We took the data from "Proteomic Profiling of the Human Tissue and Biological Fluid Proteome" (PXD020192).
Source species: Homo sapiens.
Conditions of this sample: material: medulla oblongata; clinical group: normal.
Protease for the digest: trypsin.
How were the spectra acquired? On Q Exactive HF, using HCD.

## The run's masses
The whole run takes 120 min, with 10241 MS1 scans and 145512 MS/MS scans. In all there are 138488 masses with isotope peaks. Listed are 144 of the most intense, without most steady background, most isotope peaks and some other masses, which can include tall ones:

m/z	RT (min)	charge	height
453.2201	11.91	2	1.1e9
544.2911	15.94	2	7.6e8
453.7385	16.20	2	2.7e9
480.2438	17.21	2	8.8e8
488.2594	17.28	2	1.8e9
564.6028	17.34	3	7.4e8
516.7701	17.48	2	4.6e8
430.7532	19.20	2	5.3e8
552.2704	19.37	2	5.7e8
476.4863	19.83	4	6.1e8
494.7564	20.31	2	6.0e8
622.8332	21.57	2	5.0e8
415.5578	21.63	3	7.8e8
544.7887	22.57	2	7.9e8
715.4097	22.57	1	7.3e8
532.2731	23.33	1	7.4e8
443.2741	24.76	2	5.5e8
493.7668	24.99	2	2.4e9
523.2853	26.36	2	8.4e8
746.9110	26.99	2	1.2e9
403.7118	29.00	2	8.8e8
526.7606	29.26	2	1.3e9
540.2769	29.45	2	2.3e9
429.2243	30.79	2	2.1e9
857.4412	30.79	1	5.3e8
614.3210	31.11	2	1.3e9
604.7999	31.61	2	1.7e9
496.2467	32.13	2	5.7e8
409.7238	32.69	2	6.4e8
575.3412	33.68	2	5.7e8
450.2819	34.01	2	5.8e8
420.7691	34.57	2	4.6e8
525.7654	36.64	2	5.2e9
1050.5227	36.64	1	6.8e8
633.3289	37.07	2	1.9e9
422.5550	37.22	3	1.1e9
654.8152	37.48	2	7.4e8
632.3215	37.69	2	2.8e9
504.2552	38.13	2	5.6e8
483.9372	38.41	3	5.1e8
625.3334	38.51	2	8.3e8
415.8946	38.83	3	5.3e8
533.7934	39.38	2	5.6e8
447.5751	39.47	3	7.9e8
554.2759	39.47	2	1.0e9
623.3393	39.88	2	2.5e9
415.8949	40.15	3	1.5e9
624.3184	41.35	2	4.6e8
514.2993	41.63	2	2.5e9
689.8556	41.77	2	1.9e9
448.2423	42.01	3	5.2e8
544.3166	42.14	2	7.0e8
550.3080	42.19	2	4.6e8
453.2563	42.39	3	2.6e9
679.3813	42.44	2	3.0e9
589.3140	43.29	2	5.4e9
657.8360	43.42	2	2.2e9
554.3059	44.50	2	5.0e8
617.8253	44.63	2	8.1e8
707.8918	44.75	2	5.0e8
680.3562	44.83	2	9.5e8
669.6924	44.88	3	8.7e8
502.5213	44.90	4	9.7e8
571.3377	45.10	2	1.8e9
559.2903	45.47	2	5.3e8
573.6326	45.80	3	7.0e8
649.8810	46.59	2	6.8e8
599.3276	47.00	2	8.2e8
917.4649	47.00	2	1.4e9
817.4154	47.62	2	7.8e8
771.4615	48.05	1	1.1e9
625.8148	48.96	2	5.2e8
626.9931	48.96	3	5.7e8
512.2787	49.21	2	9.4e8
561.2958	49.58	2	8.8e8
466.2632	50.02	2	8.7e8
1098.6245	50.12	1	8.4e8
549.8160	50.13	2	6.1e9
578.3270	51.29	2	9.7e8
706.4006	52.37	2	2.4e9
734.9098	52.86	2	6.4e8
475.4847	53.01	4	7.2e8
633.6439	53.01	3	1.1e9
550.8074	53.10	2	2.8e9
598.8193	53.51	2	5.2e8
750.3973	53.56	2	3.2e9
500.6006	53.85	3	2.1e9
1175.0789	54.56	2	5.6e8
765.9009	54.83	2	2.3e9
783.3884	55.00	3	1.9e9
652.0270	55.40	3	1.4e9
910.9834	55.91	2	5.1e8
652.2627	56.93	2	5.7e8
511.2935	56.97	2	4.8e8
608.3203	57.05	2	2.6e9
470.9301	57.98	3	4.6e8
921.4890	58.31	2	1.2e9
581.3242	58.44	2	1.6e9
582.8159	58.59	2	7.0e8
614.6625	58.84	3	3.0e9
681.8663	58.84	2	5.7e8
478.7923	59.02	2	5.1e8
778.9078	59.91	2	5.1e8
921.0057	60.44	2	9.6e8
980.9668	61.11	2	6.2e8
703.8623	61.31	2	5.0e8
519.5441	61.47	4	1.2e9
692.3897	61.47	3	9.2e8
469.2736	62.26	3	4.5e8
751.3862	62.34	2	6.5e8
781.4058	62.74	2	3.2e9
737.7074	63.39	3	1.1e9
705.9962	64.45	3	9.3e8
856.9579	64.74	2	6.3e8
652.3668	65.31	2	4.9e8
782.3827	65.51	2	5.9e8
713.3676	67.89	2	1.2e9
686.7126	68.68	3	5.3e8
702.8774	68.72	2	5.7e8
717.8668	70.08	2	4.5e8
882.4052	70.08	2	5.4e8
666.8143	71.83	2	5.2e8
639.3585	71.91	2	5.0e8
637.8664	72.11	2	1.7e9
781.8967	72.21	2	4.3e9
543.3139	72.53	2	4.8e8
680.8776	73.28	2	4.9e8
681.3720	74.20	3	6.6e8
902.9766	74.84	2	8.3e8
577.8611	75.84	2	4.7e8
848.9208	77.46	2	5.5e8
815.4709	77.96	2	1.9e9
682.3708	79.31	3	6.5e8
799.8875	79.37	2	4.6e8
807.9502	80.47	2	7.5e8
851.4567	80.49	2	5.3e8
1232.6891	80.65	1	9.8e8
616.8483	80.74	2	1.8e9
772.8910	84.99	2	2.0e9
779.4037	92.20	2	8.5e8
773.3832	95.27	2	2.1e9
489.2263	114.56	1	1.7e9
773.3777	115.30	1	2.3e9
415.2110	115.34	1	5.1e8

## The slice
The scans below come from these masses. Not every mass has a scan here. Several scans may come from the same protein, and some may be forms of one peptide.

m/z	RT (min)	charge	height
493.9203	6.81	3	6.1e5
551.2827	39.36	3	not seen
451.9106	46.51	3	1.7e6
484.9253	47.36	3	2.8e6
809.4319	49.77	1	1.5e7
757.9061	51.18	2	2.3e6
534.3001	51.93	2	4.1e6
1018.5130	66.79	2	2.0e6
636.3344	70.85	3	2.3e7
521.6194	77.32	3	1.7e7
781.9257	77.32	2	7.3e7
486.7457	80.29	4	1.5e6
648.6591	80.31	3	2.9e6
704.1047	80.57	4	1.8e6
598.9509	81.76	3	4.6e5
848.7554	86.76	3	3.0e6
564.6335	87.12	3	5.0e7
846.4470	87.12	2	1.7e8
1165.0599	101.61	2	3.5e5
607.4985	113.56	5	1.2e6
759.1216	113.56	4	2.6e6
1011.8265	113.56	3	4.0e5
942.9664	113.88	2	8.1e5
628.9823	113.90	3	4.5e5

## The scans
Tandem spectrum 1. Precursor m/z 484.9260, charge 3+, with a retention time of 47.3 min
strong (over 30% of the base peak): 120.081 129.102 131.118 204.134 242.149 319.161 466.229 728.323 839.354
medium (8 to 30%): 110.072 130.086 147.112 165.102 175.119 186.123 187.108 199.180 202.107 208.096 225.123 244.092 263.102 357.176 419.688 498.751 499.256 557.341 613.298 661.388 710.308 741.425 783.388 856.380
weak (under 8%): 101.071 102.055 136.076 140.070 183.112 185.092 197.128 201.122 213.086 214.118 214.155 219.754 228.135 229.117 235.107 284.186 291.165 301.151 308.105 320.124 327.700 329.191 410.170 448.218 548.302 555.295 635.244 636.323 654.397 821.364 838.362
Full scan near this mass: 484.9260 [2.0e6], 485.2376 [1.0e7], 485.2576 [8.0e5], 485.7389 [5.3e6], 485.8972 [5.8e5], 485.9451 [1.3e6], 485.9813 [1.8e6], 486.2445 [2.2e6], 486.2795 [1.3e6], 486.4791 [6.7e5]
Call: ETLINVFHAHSGK
ID confidence: almost certain, 99%
Runners-up: -
Protein: Protein S100-A1 (S100A1, P23297)
Ion assignments: 147.112 = y(1) +K | 204.134 = y(2) +G | 291.165 = y(3) +S | 499.256 = y(5) +AH | 636.323 = y(6) +H | 783.388 = y(7) +F | 498.751 = y(9)++ +NV | 555.295 = y(10)++ +I | 129.102 = y(1)-H2O | 130.086 = y(1)-NH3 | 186.123 = y(2)-H2O | 187.108 = y(2)-NH3 | 213.086 = b(2)-H2O | 102.055 = a(1) | 110.072 = immonium H | 120.081 = immonium F

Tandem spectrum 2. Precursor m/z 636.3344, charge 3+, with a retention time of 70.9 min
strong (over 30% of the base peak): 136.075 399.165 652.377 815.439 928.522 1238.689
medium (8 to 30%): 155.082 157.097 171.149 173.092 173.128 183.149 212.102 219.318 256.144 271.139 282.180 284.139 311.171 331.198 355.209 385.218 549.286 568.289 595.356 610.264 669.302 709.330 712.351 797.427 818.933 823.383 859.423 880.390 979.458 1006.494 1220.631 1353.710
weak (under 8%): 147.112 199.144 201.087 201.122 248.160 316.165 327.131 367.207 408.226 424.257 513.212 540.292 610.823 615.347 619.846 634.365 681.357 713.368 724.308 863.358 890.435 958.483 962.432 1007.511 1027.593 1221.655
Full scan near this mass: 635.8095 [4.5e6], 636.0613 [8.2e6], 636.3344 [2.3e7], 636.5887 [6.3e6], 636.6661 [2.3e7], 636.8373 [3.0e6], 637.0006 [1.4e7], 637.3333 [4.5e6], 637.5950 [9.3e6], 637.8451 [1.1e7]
Call: VGNPWDPNVLYGPLHTK
ID confidence: almost certain, 99%
Runners-up: -
Protein: Alpha-aminoadipic semialdehyde dehydrogenase (ALDH7A1, P49419)
Ion assignments: 147.112 = y(1) +K | 248.160 = y(2) +T | 385.218 = y(3) +H | 595.356 = y(5) +PL | 652.377 = y(6) +G | 815.439 = y(7) +Y | 408.226 = y(7)++ | 928.522 = y(8) +L | 1027.593 = y(9) +V | 1238.689 = y(11) +PN | 619.846 = y(11)++ | 1353.710 = y(12) +D | 818.933 = y(14)++ +PW | 157.097 = b(2) +VG | 271.139 = b(3) +N | 669.302 = b(6) +PWD | 880.390 = b(8) +PN | 979.458 = b(9) +V | 367.207 = y(3)-H2O | 634.365 = y(6)-H2O | 797.427 = y(7)-H2O | 1221.655 = y(11)-NH3 | 863.358 = b(8)-NH3 | 962.432 = b(9)-NH3 | 155.082 = int(GP) | 212.102 = int(NP) | 256.144 = int(PW-CO) | 284.139 = int(PW) | 311.171 = int(PNV) | 327.131 = int(DPN) | 399.165 = int(PWD) | 424.257 = int(PNVL) | 610.264 = int(PWDPN) | 709.330 = int(PWDPNV) | 136.075 = immonium Y
Further peaks fit a co-eluting peptide: VVTVFSVADGYSENNVFYGHHAK, 4+, precursor 635.81. Ions: 199.144 = b(2) | 355.209 = y(3) | 549.286 = y(5) | 712.351 = y(6) | 859.423 = y(7) | 958.483 = y(8)

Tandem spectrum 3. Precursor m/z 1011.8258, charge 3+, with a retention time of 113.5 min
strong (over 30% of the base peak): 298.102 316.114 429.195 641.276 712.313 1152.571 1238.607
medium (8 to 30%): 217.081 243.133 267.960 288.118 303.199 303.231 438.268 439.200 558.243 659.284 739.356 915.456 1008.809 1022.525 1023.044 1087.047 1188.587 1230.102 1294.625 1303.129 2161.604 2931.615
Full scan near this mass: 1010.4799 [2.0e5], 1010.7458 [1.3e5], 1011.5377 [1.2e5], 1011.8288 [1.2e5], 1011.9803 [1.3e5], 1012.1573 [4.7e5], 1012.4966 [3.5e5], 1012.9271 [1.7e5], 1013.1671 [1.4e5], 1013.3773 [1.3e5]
Call: [+42.0106]-GSELETAMETLINVFHAHSGKEGDKYK
ID confidence: highly likely, 90%
Runners-up: -
Protein: Protein S100-A1 (S100A1, P23297)
Ion assignments: 438.268 = y(3) +KYK | 739.356 = y(6) +EGD | 915.456 = y(16)++ | 1022.525 = y(18)++ +TL | 1087.047 = y(19)++ +E | 1152.571 = y(20)++ +M | 1238.607 = y(22)++ +TA | 1303.129 = y(23)++ +E | 316.114 = b(3) +[+42.0106]-GSE | 429.195 = b(4) +L | 659.284 = b(6) +ET | 1230.102 = y(22)-NH3++ | 1294.625 = y(23)-NH3++ | 298.102 = b(3)-H2O | 641.276 = b(6)-H2O | 712.313 = b(7)-H2O | 288.118 = a(3) | 217.081 = int(SE) | 243.133 = int(EL)

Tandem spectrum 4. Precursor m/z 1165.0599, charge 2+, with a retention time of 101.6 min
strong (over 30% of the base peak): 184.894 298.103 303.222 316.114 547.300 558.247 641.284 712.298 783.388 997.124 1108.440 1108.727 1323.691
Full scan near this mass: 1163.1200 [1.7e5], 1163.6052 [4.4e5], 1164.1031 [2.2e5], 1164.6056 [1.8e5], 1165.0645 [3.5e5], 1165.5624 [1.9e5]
Call: [+42.0106]-GSELETAM[+15.9949]ETLINVFHAHSGK
ID confidence: about even, 60%
Runners-up: -
Protein: Protein S100-A1 (S100A1, P23297), if the peptide is right
Ion assignments: 783.388 = y(7) | 1323.691 = y(12) | 316.114 = b(3) +[+42.0106]-GSE | 558.247 = b(5) +LE | 298.103 = b(3)-H2O | 641.284 = b(6)-H2O

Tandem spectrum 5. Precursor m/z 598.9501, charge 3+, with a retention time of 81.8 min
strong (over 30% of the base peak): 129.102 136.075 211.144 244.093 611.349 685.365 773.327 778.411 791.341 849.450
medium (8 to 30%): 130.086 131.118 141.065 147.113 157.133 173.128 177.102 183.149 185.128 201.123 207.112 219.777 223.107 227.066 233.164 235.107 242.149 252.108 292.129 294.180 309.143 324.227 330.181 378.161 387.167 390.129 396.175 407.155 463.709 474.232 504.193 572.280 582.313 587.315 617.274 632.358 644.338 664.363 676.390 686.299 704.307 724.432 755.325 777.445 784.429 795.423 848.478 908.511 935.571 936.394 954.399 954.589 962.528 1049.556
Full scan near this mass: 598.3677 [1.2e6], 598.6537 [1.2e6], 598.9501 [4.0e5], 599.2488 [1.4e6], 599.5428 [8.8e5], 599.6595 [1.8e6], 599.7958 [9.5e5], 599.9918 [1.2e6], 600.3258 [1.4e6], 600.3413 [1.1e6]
Call: EMLWGSSTQLASDGSPK as its M+1 isotope
ID confidence: less likely, 35%
Runners-up: AGAGGGNDIQWC[+57.0215]FSQVK - less likely, 20%
Protein: Dedicator of cytokinesis protein 11 (DOCK11, Q5JSL3), if the peptide is right
Ion assignments for the first candidate: 147.113 = y(1) +K | 474.232 = y(14)+++ | 617.274 = b(5) | 704.307 = b(6) +S | 791.341 = b(7) +S | 129.102 = y(1)-H2O | 130.086 = y(1)-NH3 | 686.299 = b(6)-H2O | 773.327 = b(7)-H2O

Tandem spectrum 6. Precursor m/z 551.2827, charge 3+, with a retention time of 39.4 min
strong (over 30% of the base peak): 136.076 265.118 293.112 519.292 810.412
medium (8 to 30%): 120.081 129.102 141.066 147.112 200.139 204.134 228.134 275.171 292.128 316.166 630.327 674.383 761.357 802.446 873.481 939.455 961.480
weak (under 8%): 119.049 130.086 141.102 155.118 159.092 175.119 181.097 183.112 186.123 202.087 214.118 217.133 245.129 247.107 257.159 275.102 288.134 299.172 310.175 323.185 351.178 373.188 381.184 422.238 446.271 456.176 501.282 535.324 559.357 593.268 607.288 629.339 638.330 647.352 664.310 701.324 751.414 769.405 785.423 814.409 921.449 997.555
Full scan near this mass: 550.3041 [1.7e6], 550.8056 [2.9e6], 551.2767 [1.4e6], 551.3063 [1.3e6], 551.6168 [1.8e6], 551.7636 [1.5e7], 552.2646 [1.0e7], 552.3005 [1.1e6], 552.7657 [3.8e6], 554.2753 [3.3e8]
Call: LQMKEMTC[+57.0215]RDIVK
ID confidence: less likely, 30%
Runners-up: ETYEKQKGHYLAGK - less likely, 20%
Protein: Proteasome subunit alpha type-3 (PSMA3, P25788), if the peptide is right
Ion assignments for the first candidate: 147.112 = y(1) +K | 373.188 = b(3) +LQM | 501.282 = b(4) +K | 630.327 = b(5) +E | 761.357 = b(6) +M | 381.184 = b(6)++ | 129.102 = y(1)-H2O | 130.086 = y(1)-NH3
Further peaks fit a co-eluting peptide: YEYQPFAGK, 2+, precursor 551.76. Ions: 204.134 = y(2) | 275.171 = y(3) | 293.112 = b(2) | 422.238 = y(4) | 456.176 = b(3) | 519.292 = y(5) | 810.412 = y(7) | 939.455 = y(8)

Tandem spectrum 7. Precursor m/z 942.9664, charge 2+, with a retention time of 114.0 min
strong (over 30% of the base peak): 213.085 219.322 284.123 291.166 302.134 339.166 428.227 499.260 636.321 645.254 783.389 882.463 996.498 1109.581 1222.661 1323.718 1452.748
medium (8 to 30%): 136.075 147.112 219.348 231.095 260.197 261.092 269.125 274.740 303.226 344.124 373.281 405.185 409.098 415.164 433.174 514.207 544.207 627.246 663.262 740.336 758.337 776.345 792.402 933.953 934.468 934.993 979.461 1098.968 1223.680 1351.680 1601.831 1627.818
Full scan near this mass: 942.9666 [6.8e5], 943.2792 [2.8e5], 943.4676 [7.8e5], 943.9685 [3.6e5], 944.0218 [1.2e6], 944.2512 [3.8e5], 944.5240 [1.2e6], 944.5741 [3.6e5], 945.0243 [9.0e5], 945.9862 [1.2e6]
Relative to scan 1, this peptide measures about 432.16 Da heavier. Shared peaks include that scan's y(1), y(3), y(5), y(6) and y(7).
Call: ETAMETLINVFHAHSGK
ID confidence: almost certain, 99%
Runners-up: -
Protein: Protein S100-A1 (S100A1, P23297)
Ion assignments: 147.112 = y(1) +K | 291.166 = y(3) +SG | 428.227 = y(4) +H | 499.260 = y(5) +A | 636.321 = y(6) +H | 783.389 = y(7) +F | 882.463 = y(8) +V | 996.498 = y(9) +N | 1109.581 = y(10) +I | 1222.661 = y(11) +L | 1323.718 = y(12) +T | 1452.748 = y(13) +E | 792.402 = y(14)++ +M | 231.095 = b(2) +ET | 302.134 = b(3) +A | 433.174 = b(4) +M | 663.262 = b(6) +ET | 776.345 = b(7) +L | 979.461 = y(9)-NH3 | 213.085 = b(2)-H2O | 284.123 = b(3)-H2O | 415.164 = b(4)-H2O | 544.207 = b(5)-H2O | 645.254 = b(6)-H2O | 758.337 = b(7)-H2O | 933.953 = parent-H2O++ | 261.092 = int(ME)

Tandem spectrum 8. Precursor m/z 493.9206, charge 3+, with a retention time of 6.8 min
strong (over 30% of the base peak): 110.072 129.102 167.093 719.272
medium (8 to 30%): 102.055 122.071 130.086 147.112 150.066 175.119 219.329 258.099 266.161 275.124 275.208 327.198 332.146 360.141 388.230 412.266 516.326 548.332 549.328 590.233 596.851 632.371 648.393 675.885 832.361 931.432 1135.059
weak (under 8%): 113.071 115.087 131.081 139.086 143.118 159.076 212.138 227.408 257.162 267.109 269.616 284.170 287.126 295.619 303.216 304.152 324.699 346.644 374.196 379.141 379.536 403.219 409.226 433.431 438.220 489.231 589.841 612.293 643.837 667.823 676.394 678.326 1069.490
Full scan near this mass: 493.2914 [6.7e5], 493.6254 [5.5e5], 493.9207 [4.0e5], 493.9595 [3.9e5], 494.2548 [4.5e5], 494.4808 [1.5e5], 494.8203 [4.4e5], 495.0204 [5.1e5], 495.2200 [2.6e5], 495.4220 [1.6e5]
Call: [+57.0215]-HHEEEIVHHKK
ID confidence: less likely, 25%
Runners-up: HHEE[+57.0215]EIVHHKK - less likely, 20%; HHE[+57.0215]EEIVHHKK - less likely, 15%; HH[+57.0215]EEEIVHHKK - less likely, 5%
Protein: ATPase inhibitor, mitochondrial (ATP5IF1, Q9UII2), if the peptide is right
Ion assignments for the first candidate: 147.112 = y(1) +K | 275.208 = y(2) +K | 412.266 = y(3) +H | 549.328 = y(4) +H | 648.393 = y(5) +V | 324.699 = y(5)++ | 332.146 = b(2) +[+57.0215]-HH | 590.233 = b(4) +EE | 295.619 = b(4)++ | 719.272 = b(5) +E | 360.141 = b(5)++ | 832.361 = b(6) +I | 931.432 = b(7) +V | 129.102 = y(1)-H2O | 130.086 = y(1)-NH3 | 167.093 = a(1) | 304.152 = a(2) | 266.161 = int(HK) | 267.109 = int(HE) | 275.124 = int(HH) | 374.196 = int(VHH) | 403.219 = int(HHK) | 102.055 = immonium E | 110.072 = immonium H

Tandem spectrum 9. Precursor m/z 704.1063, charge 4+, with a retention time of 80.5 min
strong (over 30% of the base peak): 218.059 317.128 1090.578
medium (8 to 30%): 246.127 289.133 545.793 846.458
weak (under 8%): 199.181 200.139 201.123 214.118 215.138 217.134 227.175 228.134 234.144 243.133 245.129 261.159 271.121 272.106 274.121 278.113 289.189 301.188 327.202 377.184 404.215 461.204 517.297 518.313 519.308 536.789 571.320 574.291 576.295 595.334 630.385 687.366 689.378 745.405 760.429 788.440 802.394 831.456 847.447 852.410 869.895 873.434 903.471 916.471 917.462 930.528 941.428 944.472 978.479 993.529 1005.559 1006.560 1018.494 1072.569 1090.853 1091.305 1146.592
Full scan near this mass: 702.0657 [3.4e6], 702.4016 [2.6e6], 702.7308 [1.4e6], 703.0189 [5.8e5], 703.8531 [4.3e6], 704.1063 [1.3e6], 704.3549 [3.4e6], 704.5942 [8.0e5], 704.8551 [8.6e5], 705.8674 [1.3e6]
Call: EFQRVTISGEEKC[+57.0215]GVPFTDLLDAAK as its M+3 isotope
ID confidence: highly likely, 85%
Runners-up: -
Protein: AMP deaminase 2 (AMPD2, Q01433)
Ion assignments: 289.189 = y(3) +AAK | 404.215 = y(4) +D | 517.297 = y(5) +L | 630.385 = y(6) +L | 745.405 = y(7) +D | 846.458 = y(8) +T | 993.529 = y(9) +F | 1090.578 = y(10) +P | 545.793 = y(10)++ | 595.334 = y(11)++ +V | 574.291 = b(10)++ | 200.139 = y(2)-H2O | 201.123 = y(2)-NH3 | 1072.569 = y(10)-H2O | 536.789 = y(10)-H2O++ | 944.472 = b(8)-NH3 | 852.410 = b(15)-NH3++ | 377.184 = a(3) | 199.181 = int(LL-CO) | 215.138 = int(TI) | 217.134 = int(PF-CO) | 218.059 = int(C[+57.0215]G) | 227.175 = int(LL) | 245.129 = int(PF) | 289.133 = int(KC[+57.0215]) | 317.128 = int(C[+57.0215]GV) | 461.204 = int(PFTD)

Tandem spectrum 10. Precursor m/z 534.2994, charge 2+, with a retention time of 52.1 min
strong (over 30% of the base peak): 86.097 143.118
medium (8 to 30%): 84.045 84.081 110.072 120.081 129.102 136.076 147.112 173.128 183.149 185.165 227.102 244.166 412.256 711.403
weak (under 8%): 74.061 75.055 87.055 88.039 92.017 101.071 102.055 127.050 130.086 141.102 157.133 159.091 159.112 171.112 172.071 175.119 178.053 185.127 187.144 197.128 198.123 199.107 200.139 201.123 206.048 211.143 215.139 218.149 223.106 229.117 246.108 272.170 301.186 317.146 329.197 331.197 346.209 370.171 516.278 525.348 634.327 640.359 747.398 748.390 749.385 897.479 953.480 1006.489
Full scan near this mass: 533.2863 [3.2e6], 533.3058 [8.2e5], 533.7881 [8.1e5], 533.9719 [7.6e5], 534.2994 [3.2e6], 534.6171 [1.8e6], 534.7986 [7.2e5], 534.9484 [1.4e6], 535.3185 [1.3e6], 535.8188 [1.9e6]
Call: [+57.0215]-IWADIPAPK
ID confidence: highly likely, 90%
Runners-up: -
Protein: Alpha-aminoadipic semialdehyde dehydrogenase (ALDH7A1, P49419)
Ion assignments: 147.112 = y(1) +K | 244.166 = y(2) +P | 412.256 = y(4) +PA | 640.359 = y(6) +DI | 711.403 = y(7) +A | 897.479 = y(8) +W | 171.112 = b(1) +[+57.0215]-I | 129.102 = y(1)-H2O | 130.086 = y(1)-NH3 | 143.118 = a(1) | 329.197 = a(2) | 183.149 = int(IP-CO) | 201.123 = int(DI-CO) | 211.143 = int(IP) | 229.117 = int(DI) | 84.081 = immonium K-NH3 | 86.097 = immonium L/I | 88.039 = immonium D | 159.091 = immonium W

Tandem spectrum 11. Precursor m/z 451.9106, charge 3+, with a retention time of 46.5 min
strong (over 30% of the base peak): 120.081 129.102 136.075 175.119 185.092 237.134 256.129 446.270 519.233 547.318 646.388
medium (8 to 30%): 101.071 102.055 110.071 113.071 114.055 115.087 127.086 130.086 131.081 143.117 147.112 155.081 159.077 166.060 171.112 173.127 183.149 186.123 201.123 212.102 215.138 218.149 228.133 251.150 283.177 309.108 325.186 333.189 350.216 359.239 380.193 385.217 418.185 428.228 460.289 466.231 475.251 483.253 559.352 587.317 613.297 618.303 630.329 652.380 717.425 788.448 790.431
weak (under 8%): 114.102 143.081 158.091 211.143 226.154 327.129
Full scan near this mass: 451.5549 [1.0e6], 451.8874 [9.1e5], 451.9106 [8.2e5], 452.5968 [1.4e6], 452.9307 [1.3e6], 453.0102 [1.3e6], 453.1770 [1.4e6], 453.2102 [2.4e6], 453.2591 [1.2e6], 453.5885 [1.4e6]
Call: DPNVLYGPLHTK
ID confidence: less likely, 30%
Runners-up: -
Protein: Alpha-aminoadipic semialdehyde dehydrogenase (ALDH7A1, P49419), if the peptide is right
Ion assignments: 147.112 = y(1) +K | 385.217 = y(3) +HT | 652.380 = y(6) +GPL | 327.129 = b(3) +DPN | 129.102 = y(1)-H2O | 130.086 = y(1)-NH3 | 185.092 = a(2) | 110.071 = immonium H | 136.075 = immonium Y

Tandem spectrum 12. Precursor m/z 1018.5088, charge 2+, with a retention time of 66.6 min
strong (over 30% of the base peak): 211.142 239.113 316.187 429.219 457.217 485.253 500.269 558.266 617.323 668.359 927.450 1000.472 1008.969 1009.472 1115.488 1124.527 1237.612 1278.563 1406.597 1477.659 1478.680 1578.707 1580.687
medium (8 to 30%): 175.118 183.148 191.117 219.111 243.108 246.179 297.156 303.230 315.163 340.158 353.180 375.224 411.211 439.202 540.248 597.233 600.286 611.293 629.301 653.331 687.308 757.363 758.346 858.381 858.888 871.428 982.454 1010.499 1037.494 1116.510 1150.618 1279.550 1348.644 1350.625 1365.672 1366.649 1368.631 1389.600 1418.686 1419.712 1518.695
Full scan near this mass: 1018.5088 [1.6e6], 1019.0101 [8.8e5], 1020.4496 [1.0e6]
Call: GKEN[+0.9840]QLQLSC[+57.0215]FINQEVK
ID confidence: about even, 40%
Runners-up: GKENQ[+0.9840]LQLSC[+57.0215]FINQEVK - less likely, 25%; GKENQLQLSC[+57.0215]FINQEVK as its M+1 isotope - less likely, 25%; GKENQLQ[+0.9840]LSC[+57.0215]FINQEVK - less likely, 10%
Protein: Ubiquitin carboxyl-terminal hydrolase 14 (USP14, P54578)
Ion assignments for the first candidate: 246.179 = y(2) +VK | 375.224 = y(3) +E | 617.323 = y(5) +NQ | 1037.494 = y(8) +C[+57.0215]FI | 1124.527 = y(9) +S | 1237.612 = y(10) +L | 1365.672 = y(11) +Q | 315.163 = b(3) +GKE | 500.269 = b(9)++ | 1419.712 = b(12) +C[+57.0215]FI | 600.286 = y(5)-NH3 | 1348.644 = y(11)-NH3 | 297.156 = b(3)-H2O | 540.248 = b(5)-H2O | 653.331 = b(6)-H2O | 758.346 = b(13)-H2O++

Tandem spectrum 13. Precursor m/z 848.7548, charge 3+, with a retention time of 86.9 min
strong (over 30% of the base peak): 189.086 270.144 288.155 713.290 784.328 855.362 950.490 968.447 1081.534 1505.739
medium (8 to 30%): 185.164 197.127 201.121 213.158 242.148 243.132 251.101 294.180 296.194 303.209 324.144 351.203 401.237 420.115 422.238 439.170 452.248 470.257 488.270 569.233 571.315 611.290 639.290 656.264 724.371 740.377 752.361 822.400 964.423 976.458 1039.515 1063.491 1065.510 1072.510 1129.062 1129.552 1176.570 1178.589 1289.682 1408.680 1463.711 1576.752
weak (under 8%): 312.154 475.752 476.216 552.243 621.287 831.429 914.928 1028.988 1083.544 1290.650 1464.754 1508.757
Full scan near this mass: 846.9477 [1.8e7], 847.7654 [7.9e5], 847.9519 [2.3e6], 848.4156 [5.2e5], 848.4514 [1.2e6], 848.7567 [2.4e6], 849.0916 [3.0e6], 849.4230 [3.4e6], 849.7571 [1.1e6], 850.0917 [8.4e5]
Call: STVLSLDWHPNNVLLAAGSC[+57.0215]DFK
ID confidence: almost certain, 99%
Runners-up: -
Protein: Actin-related protein 2/3 complex subunit 1A (ARPC1A, Q92747) (or a close relative)
Ion assignments: 294.180 = y(2) +FK | 569.233 = y(4) +C[+57.0215]D | 656.264 = y(5) +S | 713.290 = y(6) +G | 784.328 = y(7) +A | 855.362 = y(8) +A | 968.447 = y(9) +L | 1081.534 = y(10) +L | 1408.680 = y(13) +NNV | 1505.739 = y(14) +P | 914.928 = y(16)++ +WH | 1028.988 = y(18)++ +LD | 1072.510 = y(19)++ +S | 1129.062 = y(20)++ +L | 1178.589 = y(21)++ +V | 189.086 = b(2) +ST | 288.155 = b(3) +V | 401.237 = b(4) +L | 488.270 = b(5) +S | 1039.515 = b(9) | 1463.711 = b(13) | 476.216 = y(9)-NH3++ | 1063.491 = y(19)-H2O++ | 270.144 = b(3)-H2O | 470.257 = b(5)-H2O | 185.164 = int(VL-CO) | 201.121 = int(TV) | 213.158 = int(VL) | 324.144 = int(WH) | 420.115 = int(GSC[+57.0215]D) | 439.170 = int(DWH)

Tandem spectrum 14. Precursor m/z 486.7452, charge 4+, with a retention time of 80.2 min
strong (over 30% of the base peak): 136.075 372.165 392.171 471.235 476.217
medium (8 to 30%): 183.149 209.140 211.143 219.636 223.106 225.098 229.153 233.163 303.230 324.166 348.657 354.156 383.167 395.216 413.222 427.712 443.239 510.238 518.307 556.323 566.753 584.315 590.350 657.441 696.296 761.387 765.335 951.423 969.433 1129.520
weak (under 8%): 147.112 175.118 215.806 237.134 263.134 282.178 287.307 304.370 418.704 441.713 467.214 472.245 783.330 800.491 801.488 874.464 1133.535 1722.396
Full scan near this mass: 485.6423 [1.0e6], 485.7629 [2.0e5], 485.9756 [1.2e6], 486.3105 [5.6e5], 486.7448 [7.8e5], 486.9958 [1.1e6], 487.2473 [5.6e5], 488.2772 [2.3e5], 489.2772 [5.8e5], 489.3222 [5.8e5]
Call: RTHN[+0.9840]GESVSYLFSHVPL
ID confidence: almost certain, 98%
Runners-up: -
Protein: Ribose-phosphate pyrophosphokinase 1 (PRPS1, P60891) (or a close relative)
Ion assignments: 229.153 = y(2) +PL | 395.216 = b(3) +RTH | 510.238 = b(4) +N[+0.9840] | 696.296 = b(6) +GE | 348.657 = b(6)++ | 783.330 = b(7) +S | 392.171 = b(7)++ | 441.713 = b(8)++ +V | 969.433 = b(9) +S | 566.753 = b(10)++ +Y | 211.143 = y(2)-H2O | 765.335 = b(7)-H2O | 383.167 = b(7)-H2O++ | 951.423 = b(9)-H2O | 476.217 = b(9)-H2O++ | 209.140 = int(HV-CO) | 225.098 = int(SH) | 237.134 = int(HV) | 324.166 = int(SHV) | 354.156 = int(FSH-H2O) | 372.165 = int(FSH) | 471.235 = int(FSHV) | 136.075 = immonium Y

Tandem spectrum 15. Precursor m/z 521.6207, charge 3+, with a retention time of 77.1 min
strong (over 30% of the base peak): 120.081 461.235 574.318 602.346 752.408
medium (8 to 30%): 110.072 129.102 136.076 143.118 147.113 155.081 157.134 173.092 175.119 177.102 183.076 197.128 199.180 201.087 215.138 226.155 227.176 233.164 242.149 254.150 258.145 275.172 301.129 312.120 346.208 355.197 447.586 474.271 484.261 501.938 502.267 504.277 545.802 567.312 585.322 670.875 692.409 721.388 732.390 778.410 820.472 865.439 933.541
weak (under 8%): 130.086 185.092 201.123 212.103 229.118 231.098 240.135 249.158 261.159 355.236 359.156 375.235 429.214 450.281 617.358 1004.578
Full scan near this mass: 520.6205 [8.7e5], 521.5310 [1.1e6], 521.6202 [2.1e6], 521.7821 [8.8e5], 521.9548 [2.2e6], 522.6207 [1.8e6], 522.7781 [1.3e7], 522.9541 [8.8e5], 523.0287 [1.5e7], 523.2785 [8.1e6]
Call: LLQTELSGFLDAQK
ID confidence: almost certain, 99%
Runners-up: -
Protein: Protein S100-A1 (S100A1, P23297)
Ion assignments: 147.113 = y(1) +K | 275.172 = y(2) +Q | 346.208 = y(3) +A | 461.235 = y(4) +D | 574.318 = y(5) +L | 721.388 = y(6) +F | 778.410 = y(7) +G | 865.439 = y(8) +S | 227.176 = b(2) +LL | 355.236 = b(3) +Q | 585.322 = b(5) +TE | 129.102 = y(1)-H2O | 130.086 = y(1)-NH3 | 258.145 = y(2)-NH3 | 567.312 = b(5)-H2O | 199.180 = a(2) | 359.156 = int(QTE) | 120.081 = immonium F

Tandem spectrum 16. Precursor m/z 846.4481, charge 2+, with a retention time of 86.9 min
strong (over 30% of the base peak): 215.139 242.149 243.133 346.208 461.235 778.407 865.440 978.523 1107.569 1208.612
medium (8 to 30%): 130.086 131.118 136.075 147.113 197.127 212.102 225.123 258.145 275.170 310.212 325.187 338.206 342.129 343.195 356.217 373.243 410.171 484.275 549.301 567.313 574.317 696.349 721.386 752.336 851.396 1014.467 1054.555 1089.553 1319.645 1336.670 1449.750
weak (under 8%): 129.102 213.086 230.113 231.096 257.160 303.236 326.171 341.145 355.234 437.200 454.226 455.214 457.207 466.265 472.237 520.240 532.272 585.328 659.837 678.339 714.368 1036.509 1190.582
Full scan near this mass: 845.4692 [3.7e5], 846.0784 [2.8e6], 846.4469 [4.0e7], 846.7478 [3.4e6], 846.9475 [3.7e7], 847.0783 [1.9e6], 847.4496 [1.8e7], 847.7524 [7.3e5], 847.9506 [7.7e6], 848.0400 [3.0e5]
Compared with scan 15, the neutral mass is about 129.04 Da heavier. Shared peaks include scan 15's y(1), y(2), y(3), y(4), y(5), y(6), y(7) and y(8). Moved by the same mass: scan 15's b(2) to 356.217 (b(3) here), b(3) to 484.275 (b(4) here), b(5) to 714.368 (b(6) here).
Call: ELLQTELSGFLDAQK
ID confidence: almost certain, 99%
Runners-up: -
Protein: Protein S100-A1 (S100A1, P23297)
Ion assignments: 147.113 = y(1) +K | 275.170 = y(2) +Q | 346.208 = y(3) +A | 461.235 = y(4) +D | 574.317 = y(5) +L | 721.386 = y(6) +F | 778.407 = y(7) +G | 865.440 = y(8) +S | 978.523 = y(9) +L | 1107.569 = y(10) +E | 1208.612 = y(11) +T | 1336.670 = y(12) +Q | 1449.750 = y(13) +L | 243.133 = b(2) +EL | 356.217 = b(3) +L | 484.275 = b(4) +Q | 585.328 = b(5) +T | 714.368 = b(6) +E | 129.102 = y(1)-H2O | 130.086 = y(1)-NH3 | 257.160 = y(2)-H2O | 258.145 = y(2)-NH3 | 1089.553 = y(10)-H2O | 1319.645 = y(12)-NH3 | 659.837 = y(12)-H2O++ | 225.123 = b(2)-H2O | 338.206 = b(3)-H2O | 466.265 = b(4)-H2O | 567.313 = b(5)-H2O | 696.349 = b(6)-H2O | 215.139 = a(2) | 212.102 = int(QT-H2O) | 213.086 = int(TE-H2O) | 230.113 = int(QT) | 231.096 = int(TE) | 242.149 = int(LQ) | 325.187 = int(LQT-H2O) | 343.195 = int(LQT) | 355.234 = int(LLQ) | 472.237 = int(LQTE)

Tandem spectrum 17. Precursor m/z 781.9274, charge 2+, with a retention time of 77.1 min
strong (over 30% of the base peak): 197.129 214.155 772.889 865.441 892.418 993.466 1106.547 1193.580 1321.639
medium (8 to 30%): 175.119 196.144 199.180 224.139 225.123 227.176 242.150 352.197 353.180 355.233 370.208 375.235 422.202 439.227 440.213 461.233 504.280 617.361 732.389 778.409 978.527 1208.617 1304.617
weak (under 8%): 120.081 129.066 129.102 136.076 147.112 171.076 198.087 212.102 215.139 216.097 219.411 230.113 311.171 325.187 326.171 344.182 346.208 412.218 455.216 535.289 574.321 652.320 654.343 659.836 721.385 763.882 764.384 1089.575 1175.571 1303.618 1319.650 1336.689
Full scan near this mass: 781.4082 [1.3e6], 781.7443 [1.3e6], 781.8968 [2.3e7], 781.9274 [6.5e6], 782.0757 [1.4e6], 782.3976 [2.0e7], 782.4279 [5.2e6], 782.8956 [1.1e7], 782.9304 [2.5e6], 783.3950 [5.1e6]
Same neutral mass as scan 15, at another charge and at about the same time. Shared peaks include scan 15's b(3), y(1), y(3), y(4), y(5), y(6), y(7) and y(8).
Call: LLQTELSGFLDAQK
ID confidence: almost certain, 99%
Runners-up: -
Protein: Protein S100-A1 (S100A1, P23297)
Ion assignments: 147.112 = y(1) +K | 346.208 = y(3) +AQ | 461.233 = y(4) +D | 574.321 = y(5) +L | 721.385 = y(6) +F | 778.409 = y(7) +G | 865.441 = y(8) +S | 978.527 = y(9) +L | 1208.617 = y(11) +TE | 1336.689 = y(12) +Q | 227.176 = b(2) +LL | 355.233 = b(3) +Q | 129.102 = y(1)-H2O | 1319.650 = y(12)-NH3 | 659.836 = y(12)-H2O++ | 199.180 = a(2) | 120.081 = immonium F

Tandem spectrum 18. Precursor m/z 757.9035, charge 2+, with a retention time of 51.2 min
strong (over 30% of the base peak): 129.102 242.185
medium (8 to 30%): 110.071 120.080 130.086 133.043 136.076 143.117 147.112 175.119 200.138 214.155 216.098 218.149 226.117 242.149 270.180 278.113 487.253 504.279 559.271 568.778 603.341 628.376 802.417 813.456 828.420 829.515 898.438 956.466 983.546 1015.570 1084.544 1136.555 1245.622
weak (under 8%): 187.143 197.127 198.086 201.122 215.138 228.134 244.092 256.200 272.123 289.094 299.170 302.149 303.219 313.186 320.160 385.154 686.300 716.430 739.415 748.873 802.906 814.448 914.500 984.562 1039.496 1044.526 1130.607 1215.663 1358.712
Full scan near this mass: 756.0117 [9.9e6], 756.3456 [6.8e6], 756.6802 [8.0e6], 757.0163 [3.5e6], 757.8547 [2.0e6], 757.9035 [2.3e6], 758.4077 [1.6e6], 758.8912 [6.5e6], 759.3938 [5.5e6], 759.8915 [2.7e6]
Call: [+57.0215]-VLDDGELLVQQTK
ID confidence: highly likely, 85%
Runners-up: -
Protein: Vesicle-fusing ATPase (NSF, P46459)
Ion assignments: 147.112 = y(1) +K | 504.279 = y(4) +QQT | 603.341 = y(5) +V | 716.430 = y(6) +L | 829.515 = y(7) +L | 1015.570 = y(9) +GE | 1130.607 = y(10) +D | 1245.622 = y(11) +D | 1358.712 = y(12) +L | 270.180 = b(2) +[+57.0215]-VL | 686.300 = b(6) | 130.086 = y(1)-NH3 | 487.253 = y(4)-NH3 | 129.102 = a(1) | 242.185 = a(2)

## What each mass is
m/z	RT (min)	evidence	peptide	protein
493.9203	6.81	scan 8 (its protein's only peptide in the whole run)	[+57.0215]-HHEEEIVHHKK (only a guess)	ATP5IF1, if the peptide is right (rests on one peptide)
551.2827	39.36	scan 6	LQMKEMTC[+57.0215]RDIVK (only a guess)	PSMA3, if the peptide is right
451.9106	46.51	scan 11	DPNVLYGPLHTK (only a guess)	ALDH7A1, if the peptide is right
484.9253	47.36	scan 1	ETLINVFHAHSGK	S100A1
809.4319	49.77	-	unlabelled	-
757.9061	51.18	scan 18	[+57.0215]-VLDDGELLVQQTK	NSF
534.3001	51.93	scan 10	[+57.0215]-IWADIPAPK	ALDH7A1
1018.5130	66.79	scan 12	GKEN[+0.9840]QLQLSC[+57.0215]FINQEVK (modification uncertain)	USP14
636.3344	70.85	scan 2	VGNPWDPNVLYGPLHTK	ALDH7A1
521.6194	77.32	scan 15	LLQTELSGFLDAQK	S100A1
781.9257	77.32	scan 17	LLQTELSGFLDAQK	S100A1
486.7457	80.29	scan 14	RTHN[+0.9840]GESVSYLFSHVPL	PRPS1 (or a close relative)
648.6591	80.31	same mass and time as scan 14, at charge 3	RTHN[+0.9840]GESVSYLFSHVPL	PRPS1 (or a close relative)
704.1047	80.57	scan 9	EFQRVTISGEEKC[+57.0215]GVPFTDLLDAAK as its M+3 isotope	AMPD2
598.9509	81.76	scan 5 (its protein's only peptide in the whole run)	EMLWGSSTQLASDGSPK as its M+1 isotope (only a guess)	DOCK11, if the peptide is right (rests on one peptide)
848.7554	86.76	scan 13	STVLSLDWHPNNVLLAAGSC[+57.0215]DFK	ARPC1A (or a close relative)
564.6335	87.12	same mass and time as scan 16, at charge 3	ELLQTELSGFLDAQK	S100A1
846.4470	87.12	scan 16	ELLQTELSGFLDAQK	S100A1
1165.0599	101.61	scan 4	[+42.0106]-GSELETAM[+15.9949]ETLINVFHAHSGK (uncertain)	S100A1, if the peptide is right
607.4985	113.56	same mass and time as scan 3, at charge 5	[+42.0106]-GSELETAMETLINVFHAHSGKEGDKYK	S100A1
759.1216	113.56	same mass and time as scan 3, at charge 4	[+42.0106]-GSELETAMETLINVFHAHSGKEGDKYK	S100A1
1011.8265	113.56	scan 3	[+42.0106]-GSELETAMETLINVFHAHSGKEGDKYK	S100A1
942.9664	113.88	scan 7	ETAMETLINVFHAHSGK	S100A1
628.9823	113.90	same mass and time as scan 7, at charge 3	ETAMETLINVFHAHSGK	S100A1

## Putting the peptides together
- Scans 1, 3, 7, 15, 16 and 17: 5 peptides of Protein S100-A1 (S100A1, P23297). These scans cover residues 2-28 and 36-50 of its 94 residues. Scan 4 may belong here too.
- Scans 2 and 10: 2 peptides of Alpha-aminoadipic semialdehyde dehydrogenase (ALDH7A1, P49419). These scans cover residues 101-109 and 359-375 of its 539 residues. Scan 11 may belong here too.